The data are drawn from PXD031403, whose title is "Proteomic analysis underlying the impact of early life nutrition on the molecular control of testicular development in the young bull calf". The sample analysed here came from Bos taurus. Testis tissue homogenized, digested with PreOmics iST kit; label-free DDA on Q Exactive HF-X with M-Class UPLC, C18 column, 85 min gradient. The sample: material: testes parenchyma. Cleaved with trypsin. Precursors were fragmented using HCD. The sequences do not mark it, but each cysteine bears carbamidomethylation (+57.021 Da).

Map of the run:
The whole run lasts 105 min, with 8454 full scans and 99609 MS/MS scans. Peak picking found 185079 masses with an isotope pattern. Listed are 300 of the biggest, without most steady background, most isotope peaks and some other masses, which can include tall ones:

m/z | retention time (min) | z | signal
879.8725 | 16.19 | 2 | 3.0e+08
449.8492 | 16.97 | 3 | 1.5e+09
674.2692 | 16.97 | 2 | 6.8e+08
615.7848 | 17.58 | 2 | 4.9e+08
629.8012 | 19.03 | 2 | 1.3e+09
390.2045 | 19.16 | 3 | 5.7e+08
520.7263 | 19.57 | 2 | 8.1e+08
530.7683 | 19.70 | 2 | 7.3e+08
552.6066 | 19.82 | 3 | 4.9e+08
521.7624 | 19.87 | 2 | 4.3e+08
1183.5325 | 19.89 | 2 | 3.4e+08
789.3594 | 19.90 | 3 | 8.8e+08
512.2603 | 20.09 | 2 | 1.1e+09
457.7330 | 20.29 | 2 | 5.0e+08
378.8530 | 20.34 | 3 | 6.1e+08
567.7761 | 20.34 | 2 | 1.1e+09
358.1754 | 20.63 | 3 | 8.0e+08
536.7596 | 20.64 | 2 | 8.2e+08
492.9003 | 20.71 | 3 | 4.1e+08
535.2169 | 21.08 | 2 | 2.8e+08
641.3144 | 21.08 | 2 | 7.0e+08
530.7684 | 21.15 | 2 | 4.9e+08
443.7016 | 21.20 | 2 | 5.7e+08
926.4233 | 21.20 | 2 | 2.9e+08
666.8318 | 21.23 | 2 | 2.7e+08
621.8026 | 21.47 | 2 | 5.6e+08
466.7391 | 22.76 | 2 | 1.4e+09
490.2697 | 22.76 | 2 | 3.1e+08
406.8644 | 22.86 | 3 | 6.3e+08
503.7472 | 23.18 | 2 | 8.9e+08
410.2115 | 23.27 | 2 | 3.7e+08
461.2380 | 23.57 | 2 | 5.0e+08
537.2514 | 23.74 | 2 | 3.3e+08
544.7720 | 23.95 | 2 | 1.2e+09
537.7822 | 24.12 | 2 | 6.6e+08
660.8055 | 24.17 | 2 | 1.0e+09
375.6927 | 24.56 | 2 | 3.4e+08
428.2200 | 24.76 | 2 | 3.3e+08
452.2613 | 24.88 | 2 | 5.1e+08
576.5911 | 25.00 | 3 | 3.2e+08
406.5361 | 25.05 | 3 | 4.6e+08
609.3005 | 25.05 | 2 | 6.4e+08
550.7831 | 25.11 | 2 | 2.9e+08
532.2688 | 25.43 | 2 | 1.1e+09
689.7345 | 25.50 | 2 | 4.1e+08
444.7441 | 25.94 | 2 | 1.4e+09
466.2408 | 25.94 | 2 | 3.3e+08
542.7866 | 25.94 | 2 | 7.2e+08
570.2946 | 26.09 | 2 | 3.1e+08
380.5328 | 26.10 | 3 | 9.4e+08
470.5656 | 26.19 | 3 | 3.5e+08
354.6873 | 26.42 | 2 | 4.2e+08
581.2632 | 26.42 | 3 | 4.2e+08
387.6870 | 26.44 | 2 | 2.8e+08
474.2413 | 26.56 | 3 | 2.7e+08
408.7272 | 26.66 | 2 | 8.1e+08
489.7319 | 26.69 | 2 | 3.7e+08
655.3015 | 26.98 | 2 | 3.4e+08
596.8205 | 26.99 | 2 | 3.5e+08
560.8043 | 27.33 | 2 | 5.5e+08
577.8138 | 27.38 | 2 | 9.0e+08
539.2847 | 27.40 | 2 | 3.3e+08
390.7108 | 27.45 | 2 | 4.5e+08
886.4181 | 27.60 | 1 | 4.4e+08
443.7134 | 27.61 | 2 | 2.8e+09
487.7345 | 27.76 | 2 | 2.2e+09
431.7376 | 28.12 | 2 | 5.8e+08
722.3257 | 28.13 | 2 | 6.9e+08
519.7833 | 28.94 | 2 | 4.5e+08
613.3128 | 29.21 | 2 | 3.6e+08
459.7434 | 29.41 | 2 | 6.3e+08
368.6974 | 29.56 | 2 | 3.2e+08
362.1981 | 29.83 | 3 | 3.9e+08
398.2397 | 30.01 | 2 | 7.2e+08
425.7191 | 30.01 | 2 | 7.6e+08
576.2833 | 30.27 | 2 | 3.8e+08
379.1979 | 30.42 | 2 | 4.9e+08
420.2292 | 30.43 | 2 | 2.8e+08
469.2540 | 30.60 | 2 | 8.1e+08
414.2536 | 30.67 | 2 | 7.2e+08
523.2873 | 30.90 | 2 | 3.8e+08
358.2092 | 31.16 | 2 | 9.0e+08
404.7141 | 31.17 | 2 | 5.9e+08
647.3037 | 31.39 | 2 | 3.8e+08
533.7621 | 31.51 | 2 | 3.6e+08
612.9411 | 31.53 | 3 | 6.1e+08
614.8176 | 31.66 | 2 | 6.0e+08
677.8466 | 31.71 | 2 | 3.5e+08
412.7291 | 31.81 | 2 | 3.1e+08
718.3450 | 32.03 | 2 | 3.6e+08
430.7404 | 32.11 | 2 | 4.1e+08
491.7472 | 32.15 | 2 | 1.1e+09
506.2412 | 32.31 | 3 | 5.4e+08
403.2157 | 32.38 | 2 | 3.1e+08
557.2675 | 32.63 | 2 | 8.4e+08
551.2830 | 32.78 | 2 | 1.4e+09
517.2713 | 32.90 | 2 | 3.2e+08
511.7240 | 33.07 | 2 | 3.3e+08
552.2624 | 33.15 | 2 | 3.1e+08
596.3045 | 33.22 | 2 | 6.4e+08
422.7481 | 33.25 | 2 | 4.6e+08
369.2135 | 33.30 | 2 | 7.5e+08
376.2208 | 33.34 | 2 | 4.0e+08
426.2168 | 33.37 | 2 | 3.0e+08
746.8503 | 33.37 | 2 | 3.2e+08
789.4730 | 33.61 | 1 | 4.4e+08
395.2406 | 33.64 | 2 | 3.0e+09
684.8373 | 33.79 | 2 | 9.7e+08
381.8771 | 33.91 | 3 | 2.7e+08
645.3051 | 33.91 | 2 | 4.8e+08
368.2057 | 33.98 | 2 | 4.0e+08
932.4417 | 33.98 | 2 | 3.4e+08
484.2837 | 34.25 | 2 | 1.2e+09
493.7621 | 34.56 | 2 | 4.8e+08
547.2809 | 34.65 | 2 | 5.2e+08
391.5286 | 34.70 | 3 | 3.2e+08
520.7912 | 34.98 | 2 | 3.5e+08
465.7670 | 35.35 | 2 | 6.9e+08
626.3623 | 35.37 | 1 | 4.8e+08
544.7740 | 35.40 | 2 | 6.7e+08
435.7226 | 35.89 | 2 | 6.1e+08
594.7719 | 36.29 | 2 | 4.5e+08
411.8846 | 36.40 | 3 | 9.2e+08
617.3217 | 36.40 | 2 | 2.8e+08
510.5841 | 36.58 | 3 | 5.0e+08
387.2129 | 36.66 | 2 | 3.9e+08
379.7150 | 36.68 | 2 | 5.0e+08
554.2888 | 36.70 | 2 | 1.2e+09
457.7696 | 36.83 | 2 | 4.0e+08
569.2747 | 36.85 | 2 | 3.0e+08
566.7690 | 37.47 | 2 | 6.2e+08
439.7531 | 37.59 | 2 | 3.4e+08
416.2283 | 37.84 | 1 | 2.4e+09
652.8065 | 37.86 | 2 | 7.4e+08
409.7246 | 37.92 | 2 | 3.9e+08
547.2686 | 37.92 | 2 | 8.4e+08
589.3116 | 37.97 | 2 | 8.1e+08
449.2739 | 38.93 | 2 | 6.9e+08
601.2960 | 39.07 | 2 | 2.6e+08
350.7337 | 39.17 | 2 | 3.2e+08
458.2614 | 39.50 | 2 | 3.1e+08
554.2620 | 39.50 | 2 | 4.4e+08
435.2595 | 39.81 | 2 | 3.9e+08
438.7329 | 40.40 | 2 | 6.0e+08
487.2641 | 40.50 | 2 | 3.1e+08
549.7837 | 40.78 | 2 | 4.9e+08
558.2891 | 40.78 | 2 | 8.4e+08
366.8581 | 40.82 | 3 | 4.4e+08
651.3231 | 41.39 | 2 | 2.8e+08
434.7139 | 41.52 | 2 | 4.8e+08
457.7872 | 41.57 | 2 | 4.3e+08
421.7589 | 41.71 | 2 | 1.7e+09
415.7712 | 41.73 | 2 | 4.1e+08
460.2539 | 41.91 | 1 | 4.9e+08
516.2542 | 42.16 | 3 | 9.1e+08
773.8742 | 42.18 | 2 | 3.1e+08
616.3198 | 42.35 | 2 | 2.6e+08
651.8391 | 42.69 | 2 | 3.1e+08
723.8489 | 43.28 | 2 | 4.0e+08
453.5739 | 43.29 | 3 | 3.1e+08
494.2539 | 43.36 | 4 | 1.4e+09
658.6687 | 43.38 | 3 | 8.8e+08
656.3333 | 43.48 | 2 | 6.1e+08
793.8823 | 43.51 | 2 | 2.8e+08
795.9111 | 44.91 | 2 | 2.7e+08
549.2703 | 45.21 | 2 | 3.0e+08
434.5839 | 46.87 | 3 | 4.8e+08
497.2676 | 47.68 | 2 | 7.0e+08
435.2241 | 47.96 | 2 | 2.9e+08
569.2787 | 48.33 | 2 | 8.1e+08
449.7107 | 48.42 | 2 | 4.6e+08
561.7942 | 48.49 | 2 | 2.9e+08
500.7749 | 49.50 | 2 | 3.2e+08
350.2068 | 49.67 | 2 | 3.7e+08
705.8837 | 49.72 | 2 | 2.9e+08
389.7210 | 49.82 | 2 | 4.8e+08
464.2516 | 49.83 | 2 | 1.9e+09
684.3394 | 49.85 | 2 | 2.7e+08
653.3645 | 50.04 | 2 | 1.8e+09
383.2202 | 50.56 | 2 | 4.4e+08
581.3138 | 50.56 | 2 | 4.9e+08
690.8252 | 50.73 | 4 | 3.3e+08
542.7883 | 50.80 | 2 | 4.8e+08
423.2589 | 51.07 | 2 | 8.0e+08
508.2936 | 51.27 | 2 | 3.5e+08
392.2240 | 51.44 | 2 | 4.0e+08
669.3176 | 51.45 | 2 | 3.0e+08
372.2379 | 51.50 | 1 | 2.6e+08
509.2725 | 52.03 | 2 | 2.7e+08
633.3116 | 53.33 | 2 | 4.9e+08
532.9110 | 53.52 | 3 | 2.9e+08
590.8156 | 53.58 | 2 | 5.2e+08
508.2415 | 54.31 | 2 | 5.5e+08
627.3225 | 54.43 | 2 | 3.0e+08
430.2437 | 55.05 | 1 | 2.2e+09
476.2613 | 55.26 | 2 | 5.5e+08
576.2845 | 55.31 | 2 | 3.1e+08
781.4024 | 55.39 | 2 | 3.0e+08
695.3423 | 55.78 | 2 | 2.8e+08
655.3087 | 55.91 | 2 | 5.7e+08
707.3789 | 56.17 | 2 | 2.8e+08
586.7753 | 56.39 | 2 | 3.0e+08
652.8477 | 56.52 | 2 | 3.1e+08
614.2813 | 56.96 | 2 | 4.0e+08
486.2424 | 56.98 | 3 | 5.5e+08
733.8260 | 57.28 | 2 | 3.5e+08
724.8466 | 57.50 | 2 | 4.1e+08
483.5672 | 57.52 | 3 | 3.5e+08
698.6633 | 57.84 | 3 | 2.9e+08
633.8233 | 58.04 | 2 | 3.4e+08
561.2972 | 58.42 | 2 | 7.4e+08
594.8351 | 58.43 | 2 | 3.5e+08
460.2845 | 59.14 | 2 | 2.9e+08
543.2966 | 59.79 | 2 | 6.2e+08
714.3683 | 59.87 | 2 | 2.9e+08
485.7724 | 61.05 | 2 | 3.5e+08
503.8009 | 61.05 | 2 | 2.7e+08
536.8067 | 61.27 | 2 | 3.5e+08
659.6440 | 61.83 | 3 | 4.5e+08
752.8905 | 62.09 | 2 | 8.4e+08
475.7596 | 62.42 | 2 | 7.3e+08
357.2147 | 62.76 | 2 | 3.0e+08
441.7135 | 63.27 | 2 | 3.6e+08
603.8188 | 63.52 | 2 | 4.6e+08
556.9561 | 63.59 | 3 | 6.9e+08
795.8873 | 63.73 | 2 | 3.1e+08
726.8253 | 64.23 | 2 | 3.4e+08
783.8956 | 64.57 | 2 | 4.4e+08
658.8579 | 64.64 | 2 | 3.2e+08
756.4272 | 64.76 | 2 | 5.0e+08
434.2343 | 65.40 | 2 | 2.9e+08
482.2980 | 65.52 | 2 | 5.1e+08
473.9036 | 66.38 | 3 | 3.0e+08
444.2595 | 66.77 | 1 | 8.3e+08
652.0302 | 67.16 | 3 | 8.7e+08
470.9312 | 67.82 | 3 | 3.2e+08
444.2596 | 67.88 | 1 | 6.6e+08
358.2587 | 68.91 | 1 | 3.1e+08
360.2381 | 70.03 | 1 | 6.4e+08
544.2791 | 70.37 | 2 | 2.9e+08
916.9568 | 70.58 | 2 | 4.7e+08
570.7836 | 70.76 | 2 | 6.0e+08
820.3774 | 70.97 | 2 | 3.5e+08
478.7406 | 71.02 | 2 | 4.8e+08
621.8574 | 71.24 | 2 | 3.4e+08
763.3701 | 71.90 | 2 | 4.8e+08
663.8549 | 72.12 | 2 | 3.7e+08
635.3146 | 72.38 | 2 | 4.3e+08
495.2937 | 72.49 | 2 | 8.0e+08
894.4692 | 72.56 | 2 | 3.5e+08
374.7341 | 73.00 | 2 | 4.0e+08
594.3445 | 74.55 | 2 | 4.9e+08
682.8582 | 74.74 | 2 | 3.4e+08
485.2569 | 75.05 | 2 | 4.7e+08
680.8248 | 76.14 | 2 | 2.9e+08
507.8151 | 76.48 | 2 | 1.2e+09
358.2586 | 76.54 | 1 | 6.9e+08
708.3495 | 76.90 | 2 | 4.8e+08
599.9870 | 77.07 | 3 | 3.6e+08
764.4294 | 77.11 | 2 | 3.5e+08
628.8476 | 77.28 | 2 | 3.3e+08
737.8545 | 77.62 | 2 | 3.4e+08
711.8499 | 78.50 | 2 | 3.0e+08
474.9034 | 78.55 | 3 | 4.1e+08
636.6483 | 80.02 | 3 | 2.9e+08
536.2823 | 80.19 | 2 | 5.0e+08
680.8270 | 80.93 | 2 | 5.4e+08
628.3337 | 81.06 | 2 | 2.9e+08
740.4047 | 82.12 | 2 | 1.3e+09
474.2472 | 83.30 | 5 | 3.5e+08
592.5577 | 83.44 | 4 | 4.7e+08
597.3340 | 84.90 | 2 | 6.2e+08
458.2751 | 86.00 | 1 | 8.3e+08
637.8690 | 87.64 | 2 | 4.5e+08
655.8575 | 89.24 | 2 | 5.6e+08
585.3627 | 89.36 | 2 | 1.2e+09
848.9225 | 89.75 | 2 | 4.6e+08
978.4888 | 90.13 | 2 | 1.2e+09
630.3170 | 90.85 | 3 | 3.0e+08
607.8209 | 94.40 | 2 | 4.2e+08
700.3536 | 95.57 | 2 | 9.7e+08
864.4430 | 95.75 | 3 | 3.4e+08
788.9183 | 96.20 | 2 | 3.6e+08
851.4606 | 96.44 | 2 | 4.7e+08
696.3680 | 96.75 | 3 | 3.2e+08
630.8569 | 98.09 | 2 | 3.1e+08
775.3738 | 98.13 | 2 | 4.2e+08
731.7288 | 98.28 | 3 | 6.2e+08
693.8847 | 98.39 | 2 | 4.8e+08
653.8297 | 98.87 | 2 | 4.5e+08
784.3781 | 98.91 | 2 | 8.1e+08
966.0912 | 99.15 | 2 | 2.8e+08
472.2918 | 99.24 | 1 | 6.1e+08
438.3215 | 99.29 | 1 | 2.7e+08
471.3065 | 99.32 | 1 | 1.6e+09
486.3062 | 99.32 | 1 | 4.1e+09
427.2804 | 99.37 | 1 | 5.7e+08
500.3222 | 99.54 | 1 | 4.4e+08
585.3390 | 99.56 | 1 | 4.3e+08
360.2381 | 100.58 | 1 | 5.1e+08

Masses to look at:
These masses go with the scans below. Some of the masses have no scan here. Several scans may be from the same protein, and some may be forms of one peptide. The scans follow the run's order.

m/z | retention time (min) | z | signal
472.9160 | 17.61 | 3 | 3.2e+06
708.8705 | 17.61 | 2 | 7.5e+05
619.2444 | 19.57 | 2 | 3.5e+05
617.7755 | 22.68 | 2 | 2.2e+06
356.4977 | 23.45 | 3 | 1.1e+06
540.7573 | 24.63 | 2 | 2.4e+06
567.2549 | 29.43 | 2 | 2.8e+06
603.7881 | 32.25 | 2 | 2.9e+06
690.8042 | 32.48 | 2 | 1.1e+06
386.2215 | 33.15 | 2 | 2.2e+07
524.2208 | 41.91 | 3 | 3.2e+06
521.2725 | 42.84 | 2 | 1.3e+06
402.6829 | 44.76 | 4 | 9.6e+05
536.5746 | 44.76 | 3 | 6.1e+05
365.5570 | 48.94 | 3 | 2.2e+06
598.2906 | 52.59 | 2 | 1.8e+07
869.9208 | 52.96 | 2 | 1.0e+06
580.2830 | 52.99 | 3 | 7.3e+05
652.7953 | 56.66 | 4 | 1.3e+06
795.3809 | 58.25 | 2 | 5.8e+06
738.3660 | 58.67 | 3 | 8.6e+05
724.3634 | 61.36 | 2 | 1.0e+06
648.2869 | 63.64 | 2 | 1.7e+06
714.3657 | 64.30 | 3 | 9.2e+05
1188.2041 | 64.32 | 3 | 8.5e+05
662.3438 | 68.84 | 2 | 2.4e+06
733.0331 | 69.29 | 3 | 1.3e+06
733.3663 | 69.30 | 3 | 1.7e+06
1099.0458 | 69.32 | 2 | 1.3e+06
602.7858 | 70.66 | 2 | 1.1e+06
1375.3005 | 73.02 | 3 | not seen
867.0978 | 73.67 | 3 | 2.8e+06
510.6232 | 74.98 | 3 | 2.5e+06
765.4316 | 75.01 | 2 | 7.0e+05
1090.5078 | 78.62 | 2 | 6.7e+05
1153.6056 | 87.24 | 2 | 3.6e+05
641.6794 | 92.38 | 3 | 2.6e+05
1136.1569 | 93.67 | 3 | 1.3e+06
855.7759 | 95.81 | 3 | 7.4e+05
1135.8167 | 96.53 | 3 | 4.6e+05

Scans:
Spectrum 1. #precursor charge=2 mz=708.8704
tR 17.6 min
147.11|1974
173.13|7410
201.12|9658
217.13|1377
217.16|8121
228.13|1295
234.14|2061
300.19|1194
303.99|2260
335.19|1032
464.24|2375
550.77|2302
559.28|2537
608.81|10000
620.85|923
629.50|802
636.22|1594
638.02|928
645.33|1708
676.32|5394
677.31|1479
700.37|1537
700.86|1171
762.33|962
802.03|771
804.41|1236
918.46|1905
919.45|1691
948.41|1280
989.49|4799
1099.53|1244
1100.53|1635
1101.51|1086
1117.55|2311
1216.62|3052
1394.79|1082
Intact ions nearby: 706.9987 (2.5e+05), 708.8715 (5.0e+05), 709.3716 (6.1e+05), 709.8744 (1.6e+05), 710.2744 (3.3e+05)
Possible identities:
- TVVQANKPDETSK (very strong, 99%)
Fragment annotation: 147.11 y1, 173.13 a2, 201.12 b2, 228.13 internal-VQ, 234.14 y2, 300.19 b3, 335.19 y3, 464.24 y4, 550.77 y10-NH3^2, 559.28 y10^2, 608.81 y11^2, 676.32 y6, 804.41 y7, 918.46 y8, 989.49 y9, 1099.53 y10-H2O, 1100.53 y10-NH3, 1117.55 y10, 1216.62 y11

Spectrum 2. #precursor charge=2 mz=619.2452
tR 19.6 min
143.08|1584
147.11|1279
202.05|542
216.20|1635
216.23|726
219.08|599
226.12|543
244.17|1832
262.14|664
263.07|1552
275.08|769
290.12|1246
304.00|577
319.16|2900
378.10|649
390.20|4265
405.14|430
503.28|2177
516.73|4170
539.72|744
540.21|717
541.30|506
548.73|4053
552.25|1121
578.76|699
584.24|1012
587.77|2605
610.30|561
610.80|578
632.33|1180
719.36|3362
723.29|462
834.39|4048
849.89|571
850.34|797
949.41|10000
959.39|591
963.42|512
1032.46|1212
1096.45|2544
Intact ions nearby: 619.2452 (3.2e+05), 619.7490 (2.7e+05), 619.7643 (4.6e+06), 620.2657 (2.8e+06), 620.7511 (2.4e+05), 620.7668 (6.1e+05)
Possible identities:
- CNIDCSEDPK (strong, 90%)
Fragment annotation: 147.11 y1, 244.17 y2, 275.08 b2, 963.42 y8
Likely co-fragmented peptide: AAM(+15.99)DDSEIAGDK, charge 2, m/z 619.76; its peaks: 143.08 b2, 262.14 y2, 290.12 b3, 319.16 y3, 390.20 y4, 405.14 b4, 503.28 y5, 632.33 y6, 719.36 y7, 834.39 y8, 949.41 y9, 1096.45 y10

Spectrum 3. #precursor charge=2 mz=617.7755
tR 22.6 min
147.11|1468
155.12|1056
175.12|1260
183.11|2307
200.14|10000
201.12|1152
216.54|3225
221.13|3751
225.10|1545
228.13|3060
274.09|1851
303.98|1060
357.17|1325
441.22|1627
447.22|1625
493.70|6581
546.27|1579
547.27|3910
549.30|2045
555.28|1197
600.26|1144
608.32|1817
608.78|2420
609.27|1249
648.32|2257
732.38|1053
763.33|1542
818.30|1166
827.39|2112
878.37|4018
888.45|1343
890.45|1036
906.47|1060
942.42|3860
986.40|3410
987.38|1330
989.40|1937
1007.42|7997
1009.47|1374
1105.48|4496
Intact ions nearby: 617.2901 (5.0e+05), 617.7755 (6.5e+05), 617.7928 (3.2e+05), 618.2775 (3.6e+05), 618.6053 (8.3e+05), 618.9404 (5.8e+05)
Possible identities:
- NLEDDTPSESK (very strong, 99%)
Fragment annotation: 147.11 y1, 200.14 a2, 228.13 b2, 357.17 b3, 547.27 y5, 648.32 y6, 878.37 y8, 989.40 y9-H2O, 1007.42 y9

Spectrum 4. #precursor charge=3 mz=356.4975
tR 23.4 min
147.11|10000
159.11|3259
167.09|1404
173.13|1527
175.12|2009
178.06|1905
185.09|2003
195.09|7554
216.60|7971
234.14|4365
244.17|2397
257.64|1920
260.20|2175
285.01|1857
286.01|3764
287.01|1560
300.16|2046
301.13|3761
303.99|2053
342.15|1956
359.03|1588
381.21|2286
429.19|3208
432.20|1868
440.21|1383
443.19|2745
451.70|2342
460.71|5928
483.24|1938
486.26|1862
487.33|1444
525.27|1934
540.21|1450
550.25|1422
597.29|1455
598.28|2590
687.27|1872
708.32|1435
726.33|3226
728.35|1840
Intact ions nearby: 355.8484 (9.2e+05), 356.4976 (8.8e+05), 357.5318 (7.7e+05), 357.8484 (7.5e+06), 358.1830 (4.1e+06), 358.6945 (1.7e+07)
Possible identities:
- FGHESEFSK (very strong, 99%)
Fragment annotation: 147.11 y1, 234.14 y2, 342.15 b3, 381.21 y3, 432.20 y7^2, 451.70 y8-H2O^2, 460.71 y8^2, 597.29 y5, 687.27 b6, 708.32 y6-H2O, 726.33 y6

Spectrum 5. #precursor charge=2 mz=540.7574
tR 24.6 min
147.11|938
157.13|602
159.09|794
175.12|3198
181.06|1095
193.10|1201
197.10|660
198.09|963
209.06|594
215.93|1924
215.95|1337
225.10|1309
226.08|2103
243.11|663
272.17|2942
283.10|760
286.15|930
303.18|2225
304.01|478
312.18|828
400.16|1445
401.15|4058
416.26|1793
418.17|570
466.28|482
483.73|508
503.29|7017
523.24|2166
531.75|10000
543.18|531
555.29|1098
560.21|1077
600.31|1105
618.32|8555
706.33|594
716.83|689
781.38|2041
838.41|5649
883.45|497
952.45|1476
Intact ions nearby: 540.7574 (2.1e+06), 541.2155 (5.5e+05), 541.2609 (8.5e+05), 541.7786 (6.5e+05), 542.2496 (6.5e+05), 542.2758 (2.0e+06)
Possible identities:
- QNGYDSLQR (very strong, 99%)
Fragment annotation: 175.12 y1, 225.10 b2-H2O, 226.08 b2-NH3, 243.11 b2, 283.10 b3-NH3, 286.15 y2-NH3, 303.18 y2, 416.26 y3, 503.29 y4, 531.75 prec-H2O^2, 560.21 b5-H2O, 600.31 y5-H2O, 618.32 y5, 781.38 y6, 838.41 y7, 952.45 y8

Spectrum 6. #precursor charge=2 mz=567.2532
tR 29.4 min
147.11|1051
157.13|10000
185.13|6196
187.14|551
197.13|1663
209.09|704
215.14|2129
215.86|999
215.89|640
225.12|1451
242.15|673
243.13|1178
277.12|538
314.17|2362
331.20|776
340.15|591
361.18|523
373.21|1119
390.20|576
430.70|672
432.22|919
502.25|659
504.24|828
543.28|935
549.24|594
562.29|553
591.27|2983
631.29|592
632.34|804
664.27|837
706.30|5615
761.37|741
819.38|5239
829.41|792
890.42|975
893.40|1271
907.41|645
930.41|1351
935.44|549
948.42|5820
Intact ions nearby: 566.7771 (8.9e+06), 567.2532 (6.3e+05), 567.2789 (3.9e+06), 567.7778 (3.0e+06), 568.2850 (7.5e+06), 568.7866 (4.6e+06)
Possible identities:
- EPFEEEPEK (strong, 90%)
Fragment annotation: 147.11 y1, 209.09 b2-H2O, 373.21 y3, 502.25 y4, 631.29 y5, 907.41 y7
Likely co-fragmented peptide: ALELDSNNEK, charge 2, m/z 566.78; its peaks: 185.13 b2, 314.17 b3, 390.20 y3, 504.24 y4, 591.27 y5, 706.30 y6, 819.38 y7, 948.42 y8

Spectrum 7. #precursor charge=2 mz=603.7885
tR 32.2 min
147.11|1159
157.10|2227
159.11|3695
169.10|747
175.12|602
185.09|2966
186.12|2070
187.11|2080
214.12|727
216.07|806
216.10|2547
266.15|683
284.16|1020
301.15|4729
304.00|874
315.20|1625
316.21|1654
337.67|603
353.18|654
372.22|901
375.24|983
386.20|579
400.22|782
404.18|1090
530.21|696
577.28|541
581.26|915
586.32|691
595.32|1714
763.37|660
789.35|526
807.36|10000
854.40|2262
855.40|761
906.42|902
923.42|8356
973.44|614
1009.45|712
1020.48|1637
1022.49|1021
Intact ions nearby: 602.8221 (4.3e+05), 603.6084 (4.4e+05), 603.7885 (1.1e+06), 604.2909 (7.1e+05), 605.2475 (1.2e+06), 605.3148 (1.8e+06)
Possible identities:
- SVNVPESSEMK (very strong, 99%)
Fragment annotation: 147.11 y1, 159.11 a2, 169.10 b2-H2O, 186.12 internal-VN-CO, 187.11 b2, 214.12 internal-VN, 301.15 b3, 372.22 a4, 400.22 b4, 404.18 y7^2, 530.21 internal-PESSE, 581.26 y5, 789.35 y7-H2O, 807.36 y7, 906.42 y8, 1020.48 y9

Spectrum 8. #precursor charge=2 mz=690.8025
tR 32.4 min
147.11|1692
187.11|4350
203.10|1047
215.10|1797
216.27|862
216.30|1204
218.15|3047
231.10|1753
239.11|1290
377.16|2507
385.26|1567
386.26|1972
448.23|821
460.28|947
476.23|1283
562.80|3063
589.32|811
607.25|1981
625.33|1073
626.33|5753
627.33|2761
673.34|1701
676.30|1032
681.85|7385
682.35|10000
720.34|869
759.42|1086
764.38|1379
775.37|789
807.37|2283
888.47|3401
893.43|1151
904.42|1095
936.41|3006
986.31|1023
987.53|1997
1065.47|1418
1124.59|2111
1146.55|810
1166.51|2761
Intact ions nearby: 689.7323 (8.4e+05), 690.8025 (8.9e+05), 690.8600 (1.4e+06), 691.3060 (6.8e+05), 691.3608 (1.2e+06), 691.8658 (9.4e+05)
Possible identities:
- DVTEESITEDDK (very strong, 99%)
Fragment annotation: 147.11 y1, 187.11 a2, 215.10 b2, 607.25 y5, 720.34 y6, 807.37 y7, 936.41 y8, 1065.47 y9, 1166.51 y10

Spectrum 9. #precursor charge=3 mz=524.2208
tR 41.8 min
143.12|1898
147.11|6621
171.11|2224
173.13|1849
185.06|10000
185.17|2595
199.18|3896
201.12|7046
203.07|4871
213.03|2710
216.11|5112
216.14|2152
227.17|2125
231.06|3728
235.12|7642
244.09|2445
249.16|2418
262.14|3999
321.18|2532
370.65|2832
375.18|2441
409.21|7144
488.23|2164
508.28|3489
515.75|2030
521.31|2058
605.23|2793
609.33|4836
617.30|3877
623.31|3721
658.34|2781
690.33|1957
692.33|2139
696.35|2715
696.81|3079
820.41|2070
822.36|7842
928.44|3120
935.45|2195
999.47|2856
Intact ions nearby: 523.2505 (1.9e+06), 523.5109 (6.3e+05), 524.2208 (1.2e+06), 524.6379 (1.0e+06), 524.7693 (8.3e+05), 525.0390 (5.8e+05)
Possible identities: no peptide assigned

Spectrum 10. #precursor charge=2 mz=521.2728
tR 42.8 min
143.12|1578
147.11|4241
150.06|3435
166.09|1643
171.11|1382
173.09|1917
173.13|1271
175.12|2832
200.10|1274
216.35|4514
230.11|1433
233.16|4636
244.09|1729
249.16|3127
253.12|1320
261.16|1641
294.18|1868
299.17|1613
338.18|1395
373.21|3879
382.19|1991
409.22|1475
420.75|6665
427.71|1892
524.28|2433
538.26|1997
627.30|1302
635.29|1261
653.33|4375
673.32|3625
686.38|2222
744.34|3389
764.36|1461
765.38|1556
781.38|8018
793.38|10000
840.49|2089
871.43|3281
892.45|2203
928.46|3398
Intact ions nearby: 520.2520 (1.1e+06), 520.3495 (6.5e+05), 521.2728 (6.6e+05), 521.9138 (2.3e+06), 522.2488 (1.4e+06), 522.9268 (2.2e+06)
Possible identities:
- IFQESVYR (very strong, 99%)
Fragment annotation: 175.12 y1, 233.16 a2, 261.16 b2, 338.18 y2, 382.19 y6-H2O^2, 524.28 y4, 653.33 y5, 764.36 y6-NH3, 781.38 y6, 928.46 y7

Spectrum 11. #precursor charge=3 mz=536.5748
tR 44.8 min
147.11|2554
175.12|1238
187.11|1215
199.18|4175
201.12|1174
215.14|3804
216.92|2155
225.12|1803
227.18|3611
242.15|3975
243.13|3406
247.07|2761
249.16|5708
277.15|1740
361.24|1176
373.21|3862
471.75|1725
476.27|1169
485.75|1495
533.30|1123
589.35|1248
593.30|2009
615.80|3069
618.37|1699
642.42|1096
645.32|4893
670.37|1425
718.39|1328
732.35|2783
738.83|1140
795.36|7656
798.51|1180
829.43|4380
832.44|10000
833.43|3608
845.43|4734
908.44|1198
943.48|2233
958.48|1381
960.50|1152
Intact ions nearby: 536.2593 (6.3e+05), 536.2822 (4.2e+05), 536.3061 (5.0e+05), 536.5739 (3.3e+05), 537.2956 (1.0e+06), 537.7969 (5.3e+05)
Possible identities:
- MDMPYHYHSSLAR (strong, 90%)
Fragment annotation: 175.12 y1, 247.07 b2, 485.75 y8^2, 533.30 y5, 615.80 y10^2, 670.37 y6, 738.83 y12^2, 833.43 y7

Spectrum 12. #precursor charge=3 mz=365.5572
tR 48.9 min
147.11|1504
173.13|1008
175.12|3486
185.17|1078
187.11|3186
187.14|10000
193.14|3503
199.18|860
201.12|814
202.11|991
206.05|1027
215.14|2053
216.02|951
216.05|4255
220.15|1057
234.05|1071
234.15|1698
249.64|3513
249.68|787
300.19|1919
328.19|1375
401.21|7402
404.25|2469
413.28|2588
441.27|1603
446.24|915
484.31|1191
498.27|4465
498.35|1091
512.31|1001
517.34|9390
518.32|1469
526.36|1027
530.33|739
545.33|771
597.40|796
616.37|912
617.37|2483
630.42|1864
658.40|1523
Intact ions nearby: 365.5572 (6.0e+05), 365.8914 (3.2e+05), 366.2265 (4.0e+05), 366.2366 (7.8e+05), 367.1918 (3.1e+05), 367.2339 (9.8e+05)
Possible identities: no peptide assigned

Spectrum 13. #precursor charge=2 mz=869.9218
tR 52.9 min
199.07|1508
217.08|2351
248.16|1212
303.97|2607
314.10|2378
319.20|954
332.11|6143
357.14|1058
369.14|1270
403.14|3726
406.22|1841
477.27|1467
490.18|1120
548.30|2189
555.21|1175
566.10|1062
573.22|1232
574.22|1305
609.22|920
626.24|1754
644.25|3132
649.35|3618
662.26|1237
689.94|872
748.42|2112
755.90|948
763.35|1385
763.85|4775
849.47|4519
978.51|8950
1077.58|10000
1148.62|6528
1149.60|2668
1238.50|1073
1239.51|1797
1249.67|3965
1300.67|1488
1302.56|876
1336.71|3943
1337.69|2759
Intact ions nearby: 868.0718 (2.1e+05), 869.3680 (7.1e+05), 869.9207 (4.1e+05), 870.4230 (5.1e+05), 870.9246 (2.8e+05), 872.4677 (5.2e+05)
Possible identities:
- DTDASTAVETVTAASATK (very strong, 99%)
Fragment annotation: 199.07 b2-H2O, 217.08 b2, 248.16 y2, 314.10 b3-H2O, 319.20 y3, 332.11 b3, 403.14 b4, 406.22 y4, 477.27 y5, 490.18 b5, 548.30 y6, 573.22 b6-H2O, 644.25 b7-H2O, 649.35 y7, 662.26 b7, 748.42 y8, 849.47 y9, 978.51 y10, 1077.58 y11, 1148.62 y12, 1249.67 y13, 1336.71 y14

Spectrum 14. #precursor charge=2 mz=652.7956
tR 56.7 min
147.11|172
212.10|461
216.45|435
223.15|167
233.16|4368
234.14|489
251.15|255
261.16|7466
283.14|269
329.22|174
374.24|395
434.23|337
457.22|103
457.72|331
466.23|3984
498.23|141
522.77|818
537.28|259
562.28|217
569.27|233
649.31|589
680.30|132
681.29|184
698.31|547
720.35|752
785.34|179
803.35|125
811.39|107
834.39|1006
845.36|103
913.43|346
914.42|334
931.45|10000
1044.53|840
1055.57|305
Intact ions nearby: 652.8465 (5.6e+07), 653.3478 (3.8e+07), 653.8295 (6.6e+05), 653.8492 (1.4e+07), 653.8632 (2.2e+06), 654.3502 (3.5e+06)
Possible identities: unassigned
Several fragments fit a peptide of similar m/z: FLIPNASQAESK, charge 2, m/z 652.85; its peaks: 147.11 y1, 234.14 y2, 261.16 b2, 374.24 b3, 434.23 y4, 649.31 y6, 720.35 y7, 834.39 y8, 931.45 y9, 1044.53 y10

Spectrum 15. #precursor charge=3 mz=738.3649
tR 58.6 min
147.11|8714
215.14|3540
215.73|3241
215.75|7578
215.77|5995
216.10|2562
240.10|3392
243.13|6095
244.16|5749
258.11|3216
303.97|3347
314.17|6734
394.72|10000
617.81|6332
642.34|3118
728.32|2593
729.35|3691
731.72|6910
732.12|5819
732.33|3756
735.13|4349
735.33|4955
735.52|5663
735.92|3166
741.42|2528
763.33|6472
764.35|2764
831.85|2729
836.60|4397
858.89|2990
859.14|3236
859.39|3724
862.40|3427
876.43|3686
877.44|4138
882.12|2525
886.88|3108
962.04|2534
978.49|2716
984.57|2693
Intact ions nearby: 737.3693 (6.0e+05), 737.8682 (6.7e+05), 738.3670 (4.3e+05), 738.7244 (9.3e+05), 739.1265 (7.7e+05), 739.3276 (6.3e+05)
Possible identities:
- LEALSQVGPVNENVM(+15.99)EENPK (strong, 90%)
Fragment annotation: 147.11 y1, 215.14 a2, 243.13 b2, 244.16 y2, 314.17 b3, 642.34 b6, 728.32 y13-NH3^2, 741.42 b7, 763.33 y6, 862.40 y7

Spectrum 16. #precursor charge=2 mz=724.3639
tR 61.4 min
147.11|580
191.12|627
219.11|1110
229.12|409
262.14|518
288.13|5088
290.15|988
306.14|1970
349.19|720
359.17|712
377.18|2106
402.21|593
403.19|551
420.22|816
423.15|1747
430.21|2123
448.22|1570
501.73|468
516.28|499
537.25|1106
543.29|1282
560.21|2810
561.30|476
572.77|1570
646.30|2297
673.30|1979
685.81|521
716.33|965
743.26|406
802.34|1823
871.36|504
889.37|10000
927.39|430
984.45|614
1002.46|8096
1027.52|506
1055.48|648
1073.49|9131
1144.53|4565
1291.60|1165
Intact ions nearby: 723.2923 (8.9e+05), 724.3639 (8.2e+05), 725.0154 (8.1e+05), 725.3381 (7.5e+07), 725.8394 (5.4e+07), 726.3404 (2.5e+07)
Possible identities: not identified

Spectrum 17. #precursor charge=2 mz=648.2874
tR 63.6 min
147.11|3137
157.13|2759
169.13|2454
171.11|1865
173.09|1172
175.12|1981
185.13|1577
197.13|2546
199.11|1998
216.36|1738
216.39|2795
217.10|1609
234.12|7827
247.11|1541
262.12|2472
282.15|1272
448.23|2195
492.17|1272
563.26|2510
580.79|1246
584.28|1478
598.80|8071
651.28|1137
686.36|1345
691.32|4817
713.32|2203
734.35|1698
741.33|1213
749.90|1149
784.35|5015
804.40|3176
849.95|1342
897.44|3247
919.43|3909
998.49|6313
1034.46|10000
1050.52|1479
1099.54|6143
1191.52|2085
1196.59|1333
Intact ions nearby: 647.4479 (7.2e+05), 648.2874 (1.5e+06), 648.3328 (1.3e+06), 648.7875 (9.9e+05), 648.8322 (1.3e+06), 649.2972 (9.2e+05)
Possible identities:
- NFDDIQDSWR (very strong, 99%)
Fragment annotation: 175.12 y1, 234.12 a2, 262.12 b2, 448.23 y3, 492.17 b4, 563.26 y4, 691.32 y5, 804.40 y6, 919.43 y7, 1034.46 y8

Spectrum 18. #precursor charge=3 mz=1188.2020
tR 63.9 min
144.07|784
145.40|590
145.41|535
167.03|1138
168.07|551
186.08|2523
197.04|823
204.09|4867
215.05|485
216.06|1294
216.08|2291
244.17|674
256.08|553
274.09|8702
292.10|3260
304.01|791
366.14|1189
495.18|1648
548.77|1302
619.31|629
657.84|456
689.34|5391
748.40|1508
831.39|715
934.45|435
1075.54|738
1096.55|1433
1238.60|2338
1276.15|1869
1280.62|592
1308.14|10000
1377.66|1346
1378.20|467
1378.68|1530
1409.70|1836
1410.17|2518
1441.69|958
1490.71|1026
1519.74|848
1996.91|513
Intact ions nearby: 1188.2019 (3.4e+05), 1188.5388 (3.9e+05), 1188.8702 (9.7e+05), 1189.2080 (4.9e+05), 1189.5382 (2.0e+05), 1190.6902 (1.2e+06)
Possible identities: no peptide assigned

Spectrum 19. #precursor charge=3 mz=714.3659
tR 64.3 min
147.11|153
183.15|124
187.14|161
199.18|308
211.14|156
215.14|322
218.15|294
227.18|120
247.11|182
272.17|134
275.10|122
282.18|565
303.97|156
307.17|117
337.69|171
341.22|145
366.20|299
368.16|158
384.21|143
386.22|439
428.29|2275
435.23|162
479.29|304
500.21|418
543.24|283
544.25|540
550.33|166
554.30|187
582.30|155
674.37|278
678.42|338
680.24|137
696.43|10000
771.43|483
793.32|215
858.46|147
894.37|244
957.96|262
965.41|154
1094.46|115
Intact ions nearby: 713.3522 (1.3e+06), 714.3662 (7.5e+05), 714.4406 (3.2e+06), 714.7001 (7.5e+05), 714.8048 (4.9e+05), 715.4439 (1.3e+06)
Possible identities:
- LLPSVWAGSEDGASPPPAHPR (strong, 90%)
Fragment annotation: 199.18 a2, 227.18 b2, 272.17 y2, 337.69 y6^2, 386.22 y7^2, 674.37 y6, 771.43 y7, 858.46 y8, 957.96 y19^2

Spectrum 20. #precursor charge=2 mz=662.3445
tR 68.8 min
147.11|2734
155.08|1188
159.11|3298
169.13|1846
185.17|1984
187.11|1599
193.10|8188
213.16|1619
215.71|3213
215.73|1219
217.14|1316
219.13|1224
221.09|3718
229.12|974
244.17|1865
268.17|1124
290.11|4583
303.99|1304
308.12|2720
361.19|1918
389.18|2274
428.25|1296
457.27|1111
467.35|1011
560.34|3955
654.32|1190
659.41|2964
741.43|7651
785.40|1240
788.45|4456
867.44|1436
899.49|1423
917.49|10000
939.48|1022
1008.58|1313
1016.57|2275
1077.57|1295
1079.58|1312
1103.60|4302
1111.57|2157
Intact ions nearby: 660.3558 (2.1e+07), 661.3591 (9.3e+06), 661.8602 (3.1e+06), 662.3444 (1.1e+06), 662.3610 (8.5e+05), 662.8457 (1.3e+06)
Possible identities:
- GYSVEEVSNLVK (very strong, 99%)
Fragment annotation: 147.11 y1, 159.11 internal-SV-CO, 185.17 internal-LV-CO, 187.11 internal-SV, 193.10 a2, 213.16 internal-LV, 221.09 b2, 229.12 internal-VE, 290.11 b3-H2O, 308.12 b3, 389.18 b4-H2O, 560.34 y5, 659.41 y6, 788.45 y7, 899.49 y8-H2O, 917.49 y8, 1016.57 y9, 1103.60 y10

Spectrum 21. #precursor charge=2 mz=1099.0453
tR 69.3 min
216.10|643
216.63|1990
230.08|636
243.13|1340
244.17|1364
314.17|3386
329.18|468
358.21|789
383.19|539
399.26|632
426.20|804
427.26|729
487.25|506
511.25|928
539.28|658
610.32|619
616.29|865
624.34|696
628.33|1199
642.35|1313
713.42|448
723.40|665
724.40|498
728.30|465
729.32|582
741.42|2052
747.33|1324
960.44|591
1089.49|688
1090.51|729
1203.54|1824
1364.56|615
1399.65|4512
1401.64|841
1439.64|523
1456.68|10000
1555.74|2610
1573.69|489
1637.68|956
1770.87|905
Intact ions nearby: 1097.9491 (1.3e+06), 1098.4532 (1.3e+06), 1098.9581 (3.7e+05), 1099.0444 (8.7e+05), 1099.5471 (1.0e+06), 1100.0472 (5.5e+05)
Against scan 15, the neutral mass is about 16.00 Da lighter. Recurring here: scan 15's b2, b3, b6, b7 and y2. Moved by the same mass: scan 15's y6 to 747.33.
Possible identities:
- LEALSQVGPVNENVMEENPK (very strong, 99%)
Fragment annotation: 216.10 internal-SQ, 243.13 b2, 244.17 y2, 314.17 b3, 329.18 internal-LSQ, 358.21 y3, 399.26 a4, 427.26 b4, 487.25 y4, 616.29 y5, 624.34 b6-H2O, 642.35 b6, 713.42 a7, 723.40 b7-H2O, 724.40 b7-NH3, 729.32 y6-H2O, 741.42 b7, 747.33 y6, 960.44 y8, 1089.49 y9, 1203.54 y10, 1399.65 y12, 1439.64 y13-NH3, 1456.68 y13, 1555.74 y14

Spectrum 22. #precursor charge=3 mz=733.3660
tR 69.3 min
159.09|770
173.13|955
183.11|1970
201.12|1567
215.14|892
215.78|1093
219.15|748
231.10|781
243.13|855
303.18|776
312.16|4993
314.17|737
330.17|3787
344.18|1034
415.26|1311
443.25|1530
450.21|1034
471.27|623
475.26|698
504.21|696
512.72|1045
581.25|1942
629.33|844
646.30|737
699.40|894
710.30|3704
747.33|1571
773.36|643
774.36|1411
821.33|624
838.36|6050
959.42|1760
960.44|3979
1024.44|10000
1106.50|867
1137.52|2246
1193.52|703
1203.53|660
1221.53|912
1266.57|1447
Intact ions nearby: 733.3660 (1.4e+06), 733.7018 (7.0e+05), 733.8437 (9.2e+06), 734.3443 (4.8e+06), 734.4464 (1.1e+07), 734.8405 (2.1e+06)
Possible identities:
- LEALSQVGPVNENVMEENPK at M+1 (moderate, 65%)
Fragment annotation: 215.14 a2, 243.13 b2, 314.17 b3, 747.33 y6, 960.44 y8, 1203.53 y10

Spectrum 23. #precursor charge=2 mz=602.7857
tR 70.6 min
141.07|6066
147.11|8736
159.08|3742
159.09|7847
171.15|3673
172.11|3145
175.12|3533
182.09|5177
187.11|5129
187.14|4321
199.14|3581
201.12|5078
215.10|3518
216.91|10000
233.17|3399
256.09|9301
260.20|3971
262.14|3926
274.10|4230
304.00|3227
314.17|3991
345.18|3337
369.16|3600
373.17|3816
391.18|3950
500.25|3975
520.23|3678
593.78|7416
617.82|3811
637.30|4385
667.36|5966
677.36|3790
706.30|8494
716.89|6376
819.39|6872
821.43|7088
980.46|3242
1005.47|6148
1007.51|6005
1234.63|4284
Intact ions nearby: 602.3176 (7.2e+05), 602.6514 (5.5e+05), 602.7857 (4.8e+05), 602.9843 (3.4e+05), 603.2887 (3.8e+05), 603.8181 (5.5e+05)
Possible identities:
- QAWLWEEDK (very strong, 99%)
Fragment annotation: 147.11 y1, 159.09 W immonium, 172.11 a2, 182.09 b2-H2O, 262.14 y2, 369.16 b3-NH3, 373.17 y3-H2O, 391.18 y3, 520.23 y4, 593.78 prec-H2O^2, 706.30 y5, 819.39 y6, 1005.47 y7
Likely co-fragmented peptide: GTDVVVNLWALHHSEK, charge 3, m/z 602.32; its peaks: 159.08 b2, 274.10 b3, 500.25 y4, 637.30 y5, 821.43 y7, 1007.51 y8, 1234.63 y10

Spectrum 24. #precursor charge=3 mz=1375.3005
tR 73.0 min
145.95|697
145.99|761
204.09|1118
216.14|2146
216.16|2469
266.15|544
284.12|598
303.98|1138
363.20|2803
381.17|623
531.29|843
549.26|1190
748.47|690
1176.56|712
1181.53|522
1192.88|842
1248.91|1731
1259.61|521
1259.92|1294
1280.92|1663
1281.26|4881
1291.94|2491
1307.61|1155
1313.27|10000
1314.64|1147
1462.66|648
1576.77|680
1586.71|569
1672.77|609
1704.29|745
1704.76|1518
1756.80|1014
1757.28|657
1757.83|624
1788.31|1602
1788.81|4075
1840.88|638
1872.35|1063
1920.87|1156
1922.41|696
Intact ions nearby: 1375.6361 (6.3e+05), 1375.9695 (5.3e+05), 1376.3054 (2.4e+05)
Possible identities:
- DAPPPAPAPQTASPTEEDRM(+15.99)PPYDEQTQAFINAAQEAR (weak, 60%)
Fragment annotation: 284.12 b3, 381.17 b4, 549.26 b6, 1176.56 y20^2, 1280.92 y35^3, 1281.26 y35^3+i, 1313.27 y36^3, 1576.77 y14, 1704.29 y30^2, 1788.31 y32^2, 1788.81 y32^2+i, 1872.35 y34^2, 1920.87 y35^2

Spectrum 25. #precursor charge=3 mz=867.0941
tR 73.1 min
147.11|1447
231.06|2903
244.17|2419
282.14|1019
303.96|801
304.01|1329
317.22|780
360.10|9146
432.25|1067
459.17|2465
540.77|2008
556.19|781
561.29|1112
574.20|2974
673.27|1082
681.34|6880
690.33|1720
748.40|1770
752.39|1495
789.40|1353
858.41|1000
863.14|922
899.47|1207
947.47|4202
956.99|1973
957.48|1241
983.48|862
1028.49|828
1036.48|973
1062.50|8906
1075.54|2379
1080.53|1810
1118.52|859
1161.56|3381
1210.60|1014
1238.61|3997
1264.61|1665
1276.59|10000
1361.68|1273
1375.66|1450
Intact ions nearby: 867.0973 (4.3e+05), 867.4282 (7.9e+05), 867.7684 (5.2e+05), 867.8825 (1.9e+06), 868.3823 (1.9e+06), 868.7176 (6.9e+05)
Possible identities:
- YRSEVLPTEYPPSPPAPDVMEPK (strong, 90%)
Fragment annotation: 147.11 y1, 244.17 y2, 282.14 internal-PPS, 540.77 y10^2, 681.34 y13^2, 748.40 b6, 983.48 y9, 1075.54 b9, 1080.53 y10, 1238.61 b10, 1264.61 y12, 1361.68 y13

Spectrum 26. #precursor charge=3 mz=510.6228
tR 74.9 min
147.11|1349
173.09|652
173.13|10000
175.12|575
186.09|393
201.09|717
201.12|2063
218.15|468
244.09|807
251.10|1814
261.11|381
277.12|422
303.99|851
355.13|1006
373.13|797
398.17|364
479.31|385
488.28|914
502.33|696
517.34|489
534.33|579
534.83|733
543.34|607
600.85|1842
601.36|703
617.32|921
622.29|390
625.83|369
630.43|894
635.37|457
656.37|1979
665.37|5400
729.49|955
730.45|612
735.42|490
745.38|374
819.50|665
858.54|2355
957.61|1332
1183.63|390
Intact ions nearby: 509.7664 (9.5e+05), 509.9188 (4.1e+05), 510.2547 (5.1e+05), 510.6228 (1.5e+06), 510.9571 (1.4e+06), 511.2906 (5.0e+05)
Possible identities:
- SLEDQVEVLRTLK (very strong, 99%)
Fragment annotation: 147.11 y1, 173.13 a2, 201.12 b2, 244.09 internal-DQ, 355.13 internal-EDQ-H2O, 373.13 internal-EDQ, 479.31 y8^2, 517.34 y4, 534.33 y9-H2O^2, 534.83 y9-H2O^2+i, 543.34 y9^2, 600.85 y10^2, 630.43 y5, 656.37 y11-H2O^2, 665.37 y11^2, 729.49 y6, 858.54 y7, 957.61 y8

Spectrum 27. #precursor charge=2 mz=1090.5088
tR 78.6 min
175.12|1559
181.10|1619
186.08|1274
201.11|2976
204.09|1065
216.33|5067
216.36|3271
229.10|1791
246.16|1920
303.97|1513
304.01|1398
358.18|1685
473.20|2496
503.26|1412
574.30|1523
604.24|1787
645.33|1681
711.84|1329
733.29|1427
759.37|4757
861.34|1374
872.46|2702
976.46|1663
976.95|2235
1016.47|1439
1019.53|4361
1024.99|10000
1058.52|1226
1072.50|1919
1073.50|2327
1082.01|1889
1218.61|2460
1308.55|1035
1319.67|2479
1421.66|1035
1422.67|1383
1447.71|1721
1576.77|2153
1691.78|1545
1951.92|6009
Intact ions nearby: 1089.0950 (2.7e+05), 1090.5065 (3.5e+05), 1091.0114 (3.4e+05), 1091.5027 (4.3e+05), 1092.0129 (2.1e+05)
Possible identities:
- MPPYDEQTQAFINAAQEAR (very strong, 99%)
Fragment annotation: 175.12 y1, 201.11 a2, 229.10 b2, 246.16 y2, 358.18 y3-NH3, 473.20 internal-PPYD, 503.26 y4, 574.30 y5, 604.24 b5, 645.33 y6, 733.29 b6, 759.37 y7, 861.34 b7, 872.46 y8, 976.46 y17^2, 976.95 y17^2+i, 1016.47 y18-NH3^2, 1019.53 y9, 1024.99 y18^2, 1082.01 prec-NH3^2, 1218.61 y11, 1308.55 b11, 1319.67 y12, 1421.66 b12, 1422.67 b12+i, 1447.71 y13, 1576.77 y14, 1691.78 y15, 1951.92 y17

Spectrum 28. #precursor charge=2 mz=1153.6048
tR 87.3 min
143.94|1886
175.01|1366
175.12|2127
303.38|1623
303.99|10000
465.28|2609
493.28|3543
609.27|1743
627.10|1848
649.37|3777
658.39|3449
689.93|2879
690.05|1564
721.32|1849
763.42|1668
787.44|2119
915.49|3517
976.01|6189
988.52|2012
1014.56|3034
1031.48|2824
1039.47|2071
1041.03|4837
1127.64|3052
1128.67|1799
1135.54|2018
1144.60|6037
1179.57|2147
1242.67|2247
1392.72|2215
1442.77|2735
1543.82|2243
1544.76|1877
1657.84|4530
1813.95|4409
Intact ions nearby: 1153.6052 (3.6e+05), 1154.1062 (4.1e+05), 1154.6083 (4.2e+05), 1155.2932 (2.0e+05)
Possible identities:
- LIEHGVNTAEDLVQEGELAIR (very strong, 99%)
Fragment annotation: 175.12 y1, 465.28 a4, 493.28 b4, 649.37 b6, 658.39 y6, 763.42 b7, 787.44 y7, 915.49 y8, 976.01 y18^2, 1014.56 y9, 1127.64 y10, 1144.60 prec-H2O^2, 1179.57 b11, 1242.67 y11, 1442.77 y13, 1543.82 y14, 1657.84 y15, 1813.95 y17

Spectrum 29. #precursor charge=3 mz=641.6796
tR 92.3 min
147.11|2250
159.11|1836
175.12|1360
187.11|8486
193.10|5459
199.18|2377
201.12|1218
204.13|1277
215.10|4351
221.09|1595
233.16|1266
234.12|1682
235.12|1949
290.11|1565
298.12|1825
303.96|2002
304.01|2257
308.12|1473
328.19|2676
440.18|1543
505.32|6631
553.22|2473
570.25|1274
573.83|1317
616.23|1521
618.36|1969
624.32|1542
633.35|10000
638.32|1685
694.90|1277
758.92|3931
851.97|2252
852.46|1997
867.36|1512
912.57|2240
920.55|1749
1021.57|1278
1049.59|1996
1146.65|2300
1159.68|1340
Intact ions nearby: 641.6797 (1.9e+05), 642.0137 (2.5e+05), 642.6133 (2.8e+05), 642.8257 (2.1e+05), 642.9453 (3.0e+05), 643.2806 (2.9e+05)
Against scan 20, the neutral mass is about 599.34 Da heavier. Shared peaks include that scan's b2, b3 and y1. Moved by the same mass: scan 20's y5 to 1159.68 (y11 here).
Possible identities:
- GYSVEEVSNLVKPFGGLK (strong, 90%)
Fragment annotation: 147.11 y1, 159.11 y3^2, 193.10 a2, 221.09 b2, 290.11 b3-H2O, 308.12 b3, 618.36 y6, 758.92 y14^2, 851.97 y16^2, 1159.68 y11

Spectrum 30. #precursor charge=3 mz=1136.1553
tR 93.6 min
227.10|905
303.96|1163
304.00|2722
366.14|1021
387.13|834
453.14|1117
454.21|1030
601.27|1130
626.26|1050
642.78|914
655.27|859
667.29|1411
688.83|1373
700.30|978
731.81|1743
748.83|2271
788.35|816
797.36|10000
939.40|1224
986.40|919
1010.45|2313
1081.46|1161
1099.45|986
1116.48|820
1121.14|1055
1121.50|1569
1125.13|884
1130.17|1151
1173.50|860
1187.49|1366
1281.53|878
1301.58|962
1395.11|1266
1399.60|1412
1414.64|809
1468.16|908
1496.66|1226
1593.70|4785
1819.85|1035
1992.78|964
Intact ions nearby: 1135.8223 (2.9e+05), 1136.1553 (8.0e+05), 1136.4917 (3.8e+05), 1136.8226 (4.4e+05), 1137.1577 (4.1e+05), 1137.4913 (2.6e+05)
Possible identities:
- CEYLMELM(+15.99)TPAACPEPPPEYPVEGDHDEL at M+1 (moderate, 75%)
- CEYLM(+15.99)ELMTPAACPEPPPEYPVEGDHDEL at M+1 (very weak, 5%)
The doubt is over which residue is modified.
Fragment annotation, assuming the first: 227.10 internal-PE, 387.13 internal-CPE, 453.14 b3, 626.26 internal-PAACPE, 642.78 y11-H2O^2, 700.30 y12^2, 748.83 y13^2, 788.35 y14-H2O^2, 797.36 y14^2, 939.40 b7, 1010.45 y9, 1173.50 y10, 1187.49 b9, 1399.60 y12, 1468.16 y26-H2O^2, 1496.66 y13, 1593.70 y14

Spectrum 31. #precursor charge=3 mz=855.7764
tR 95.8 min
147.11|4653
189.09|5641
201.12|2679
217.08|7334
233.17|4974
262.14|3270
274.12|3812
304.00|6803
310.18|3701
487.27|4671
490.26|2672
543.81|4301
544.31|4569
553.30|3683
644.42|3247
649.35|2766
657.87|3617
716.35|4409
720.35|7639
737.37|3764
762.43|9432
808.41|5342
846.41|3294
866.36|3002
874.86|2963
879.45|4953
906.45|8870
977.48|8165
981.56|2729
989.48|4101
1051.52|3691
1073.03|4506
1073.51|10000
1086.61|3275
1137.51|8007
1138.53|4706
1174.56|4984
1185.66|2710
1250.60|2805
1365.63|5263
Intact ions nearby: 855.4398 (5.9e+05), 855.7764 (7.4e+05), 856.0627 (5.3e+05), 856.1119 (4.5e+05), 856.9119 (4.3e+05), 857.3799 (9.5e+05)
Possible identities:
- IVNGHLQPNLLDLCASVTELDDK at M+1 (very strong, 98%)
Fragment annotation: 147.11 y1, 189.09 y3^2, 201.12 internal-VT, 262.14 y2, 274.12 internal-LC, 310.18 b3-NH3, 487.27 b9^2, 490.26 y4, 543.81 b10^2, 544.31 b10^2+i, 649.35 b12-NH3^2, 657.87 b12^2, 720.35 y6, 762.43 b7, 906.45 y8, 977.48 y9, 1086.61 b10, 1137.51 y10, 1250.60 y11, 1365.63 y12

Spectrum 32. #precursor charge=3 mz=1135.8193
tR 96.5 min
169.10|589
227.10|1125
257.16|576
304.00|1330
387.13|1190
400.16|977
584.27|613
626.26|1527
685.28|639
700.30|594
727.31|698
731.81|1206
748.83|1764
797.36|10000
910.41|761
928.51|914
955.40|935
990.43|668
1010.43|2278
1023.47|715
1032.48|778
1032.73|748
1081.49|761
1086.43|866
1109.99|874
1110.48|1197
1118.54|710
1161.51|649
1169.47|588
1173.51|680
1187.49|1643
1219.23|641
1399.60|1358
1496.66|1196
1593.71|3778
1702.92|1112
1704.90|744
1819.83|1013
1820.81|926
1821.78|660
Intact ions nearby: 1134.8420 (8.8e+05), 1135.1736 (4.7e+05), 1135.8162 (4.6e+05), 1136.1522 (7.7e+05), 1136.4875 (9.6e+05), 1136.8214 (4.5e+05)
Possible identities:
- CEYLM(+15.99)ELMTPAACPEPPPEYPVEGDHDEL (moderate, 80%)
- CEYLMELM(+15.99)TPAACPEPPPEYPVEGDHDEL (very weak, 5%)
The doubt is over which residue is modified.
Fragment annotation, assuming the first: 169.10 internal-PA, 227.10 internal-PE, 387.13 internal-CPE, 400.16 internal-PAAC, 584.27 internal-PPPEY, 626.26 internal-PAACPE, 685.28 y6, 700.30 y12^2, 748.83 y13^2, 797.36 y14^2, 910.41 y16^2, 955.40 b7, 990.43 y17^2, 1010.43 y9, 1086.43 b8, 1109.99 y20^2, 1169.47 b9-H2O, 1173.51 y10, 1187.49 b9, 1399.60 y12, 1496.66 y13, 1593.71 y14, 1819.83 y16

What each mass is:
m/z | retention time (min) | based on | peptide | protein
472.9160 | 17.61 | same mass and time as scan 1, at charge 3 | TVVQANKPDETSK | ZNF638
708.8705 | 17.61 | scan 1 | TVVQANKPDETSK | ZNF638
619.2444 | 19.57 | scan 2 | CNIDCSEDPK | NAGA
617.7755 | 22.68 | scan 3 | NLEDDTPSESK | ZNF638
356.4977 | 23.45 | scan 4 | FGHESEFSK | ZNF638
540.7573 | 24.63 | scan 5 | QNGYDSLQR | CRLF3
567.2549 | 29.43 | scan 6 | EPFEEEPEK | ZNF638
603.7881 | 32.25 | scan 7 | SVNVPESSEMK | ZNF638
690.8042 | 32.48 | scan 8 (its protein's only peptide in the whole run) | DVTEESITEDDK | OCC1 (rests on one peptide)
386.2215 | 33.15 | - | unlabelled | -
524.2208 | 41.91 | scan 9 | unlabelled | -
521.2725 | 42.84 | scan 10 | IFQESVYR | TICAM2
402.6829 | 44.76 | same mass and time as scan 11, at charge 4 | MDMPYHYHSSLAR | NAGA
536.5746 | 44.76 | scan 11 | MDMPYHYHSSLAR | NAGA
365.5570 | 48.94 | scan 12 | unlabelled | -
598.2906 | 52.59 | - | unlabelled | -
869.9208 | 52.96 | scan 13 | DTDASTAVETVTAASATK | ZNF638
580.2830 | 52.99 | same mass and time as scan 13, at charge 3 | DTDASTAVETVTAASATK | ZNF638
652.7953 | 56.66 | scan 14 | unlabelled | -
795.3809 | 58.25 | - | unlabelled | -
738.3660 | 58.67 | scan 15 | LEALSQVGPVNENVM(+15.99)EENPK | ZNF638
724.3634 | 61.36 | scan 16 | unlabelled | -
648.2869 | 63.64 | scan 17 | NFDDIQDSWR | NAGA
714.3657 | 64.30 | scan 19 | LLPSVWAGSEDGASPPPAHPR | MBD1
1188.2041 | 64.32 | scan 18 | unlabelled | -
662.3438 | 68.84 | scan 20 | GYSVEEVSNLVK | ZNF638
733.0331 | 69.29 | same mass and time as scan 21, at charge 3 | LEALSQVGPVNENVMEENPK | ZNF638
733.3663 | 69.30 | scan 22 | LEALSQVGPVNENVMEENPK at M+1 (uncertain) | ZNF638, if the peptide is right
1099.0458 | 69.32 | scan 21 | LEALSQVGPVNENVMEENPK | ZNF638
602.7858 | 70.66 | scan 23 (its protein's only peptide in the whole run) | QAWLWEEDK | TERF1 (rests on one peptide)
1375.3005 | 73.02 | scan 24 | DAPPPAPAPQTASPTEEDRM(+15.99)PPYDEQTQAFINAAQEAR (uncertain) | PRKCSH, if the peptide is right
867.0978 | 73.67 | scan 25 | YRSEVLPTEYPPSPPAPDVMEPK | PRKCSH
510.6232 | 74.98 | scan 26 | SLEDQVEVLRTLK | PRKCSH
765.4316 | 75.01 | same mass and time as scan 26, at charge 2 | SLEDQVEVLRTLK | PRKCSH
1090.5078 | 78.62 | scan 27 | MPPYDEQTQAFINAAQEAR | PRKCSH
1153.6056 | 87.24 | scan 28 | LIEHGVNTAEDLVQEGELAIR | CRLF3
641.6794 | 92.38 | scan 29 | GYSVEEVSNLVKPFGGLK | ZNF638
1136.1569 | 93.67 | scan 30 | CEYLMELM(+15.99)TPAACPEPPPEYPVEGDHDEL at M+1 (site uncertain) | PRKCSH
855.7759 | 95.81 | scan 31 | IVNGHLQPNLLDLCASVTELDDK at M+1 | NUP93
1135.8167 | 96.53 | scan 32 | CEYLM(+15.99)ELMTPAACPEPPPEYPVEGDHDEL (site uncertain) | PRKCSH

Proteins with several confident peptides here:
- Scans 1, 3, 4, 6, 7, 13, 15, 20, 21 and 29: 9 peptides of Zinc finger protein 638 (ZNF638, A0AAA9TB71). These scans cover residues 722-730, 780-790, 914-931, 995-1005, 1052-1069, 1281-1289, 1500-1512 and 1955-1974 of its 2108 residues. Scan 22 may belong here too.
- Scans 2, 11 and 17: 3 peptides of Alpha-N-acetylgalactosaminidase (NAGA, Q58DH9). These scans cover residues 38-47, 214-223 and 345-357 of its 411 residues.
- Scans 5 and 28: 2 peptides of Cytokine receptor-like factor 3 (CRLF3, E1BCF2). These scans cover residues 108-128 and 350-358 of its 452 residues.
- Scans 25, 26, 27, 30 and 32: 4 peptides of Glucosidase 2 subunit beta (PRKCSH, Q28034). These scans cover residues 167-179, 279-301, 361-379 and 505-533 of its 533 residues. Scan 24 may belong here too.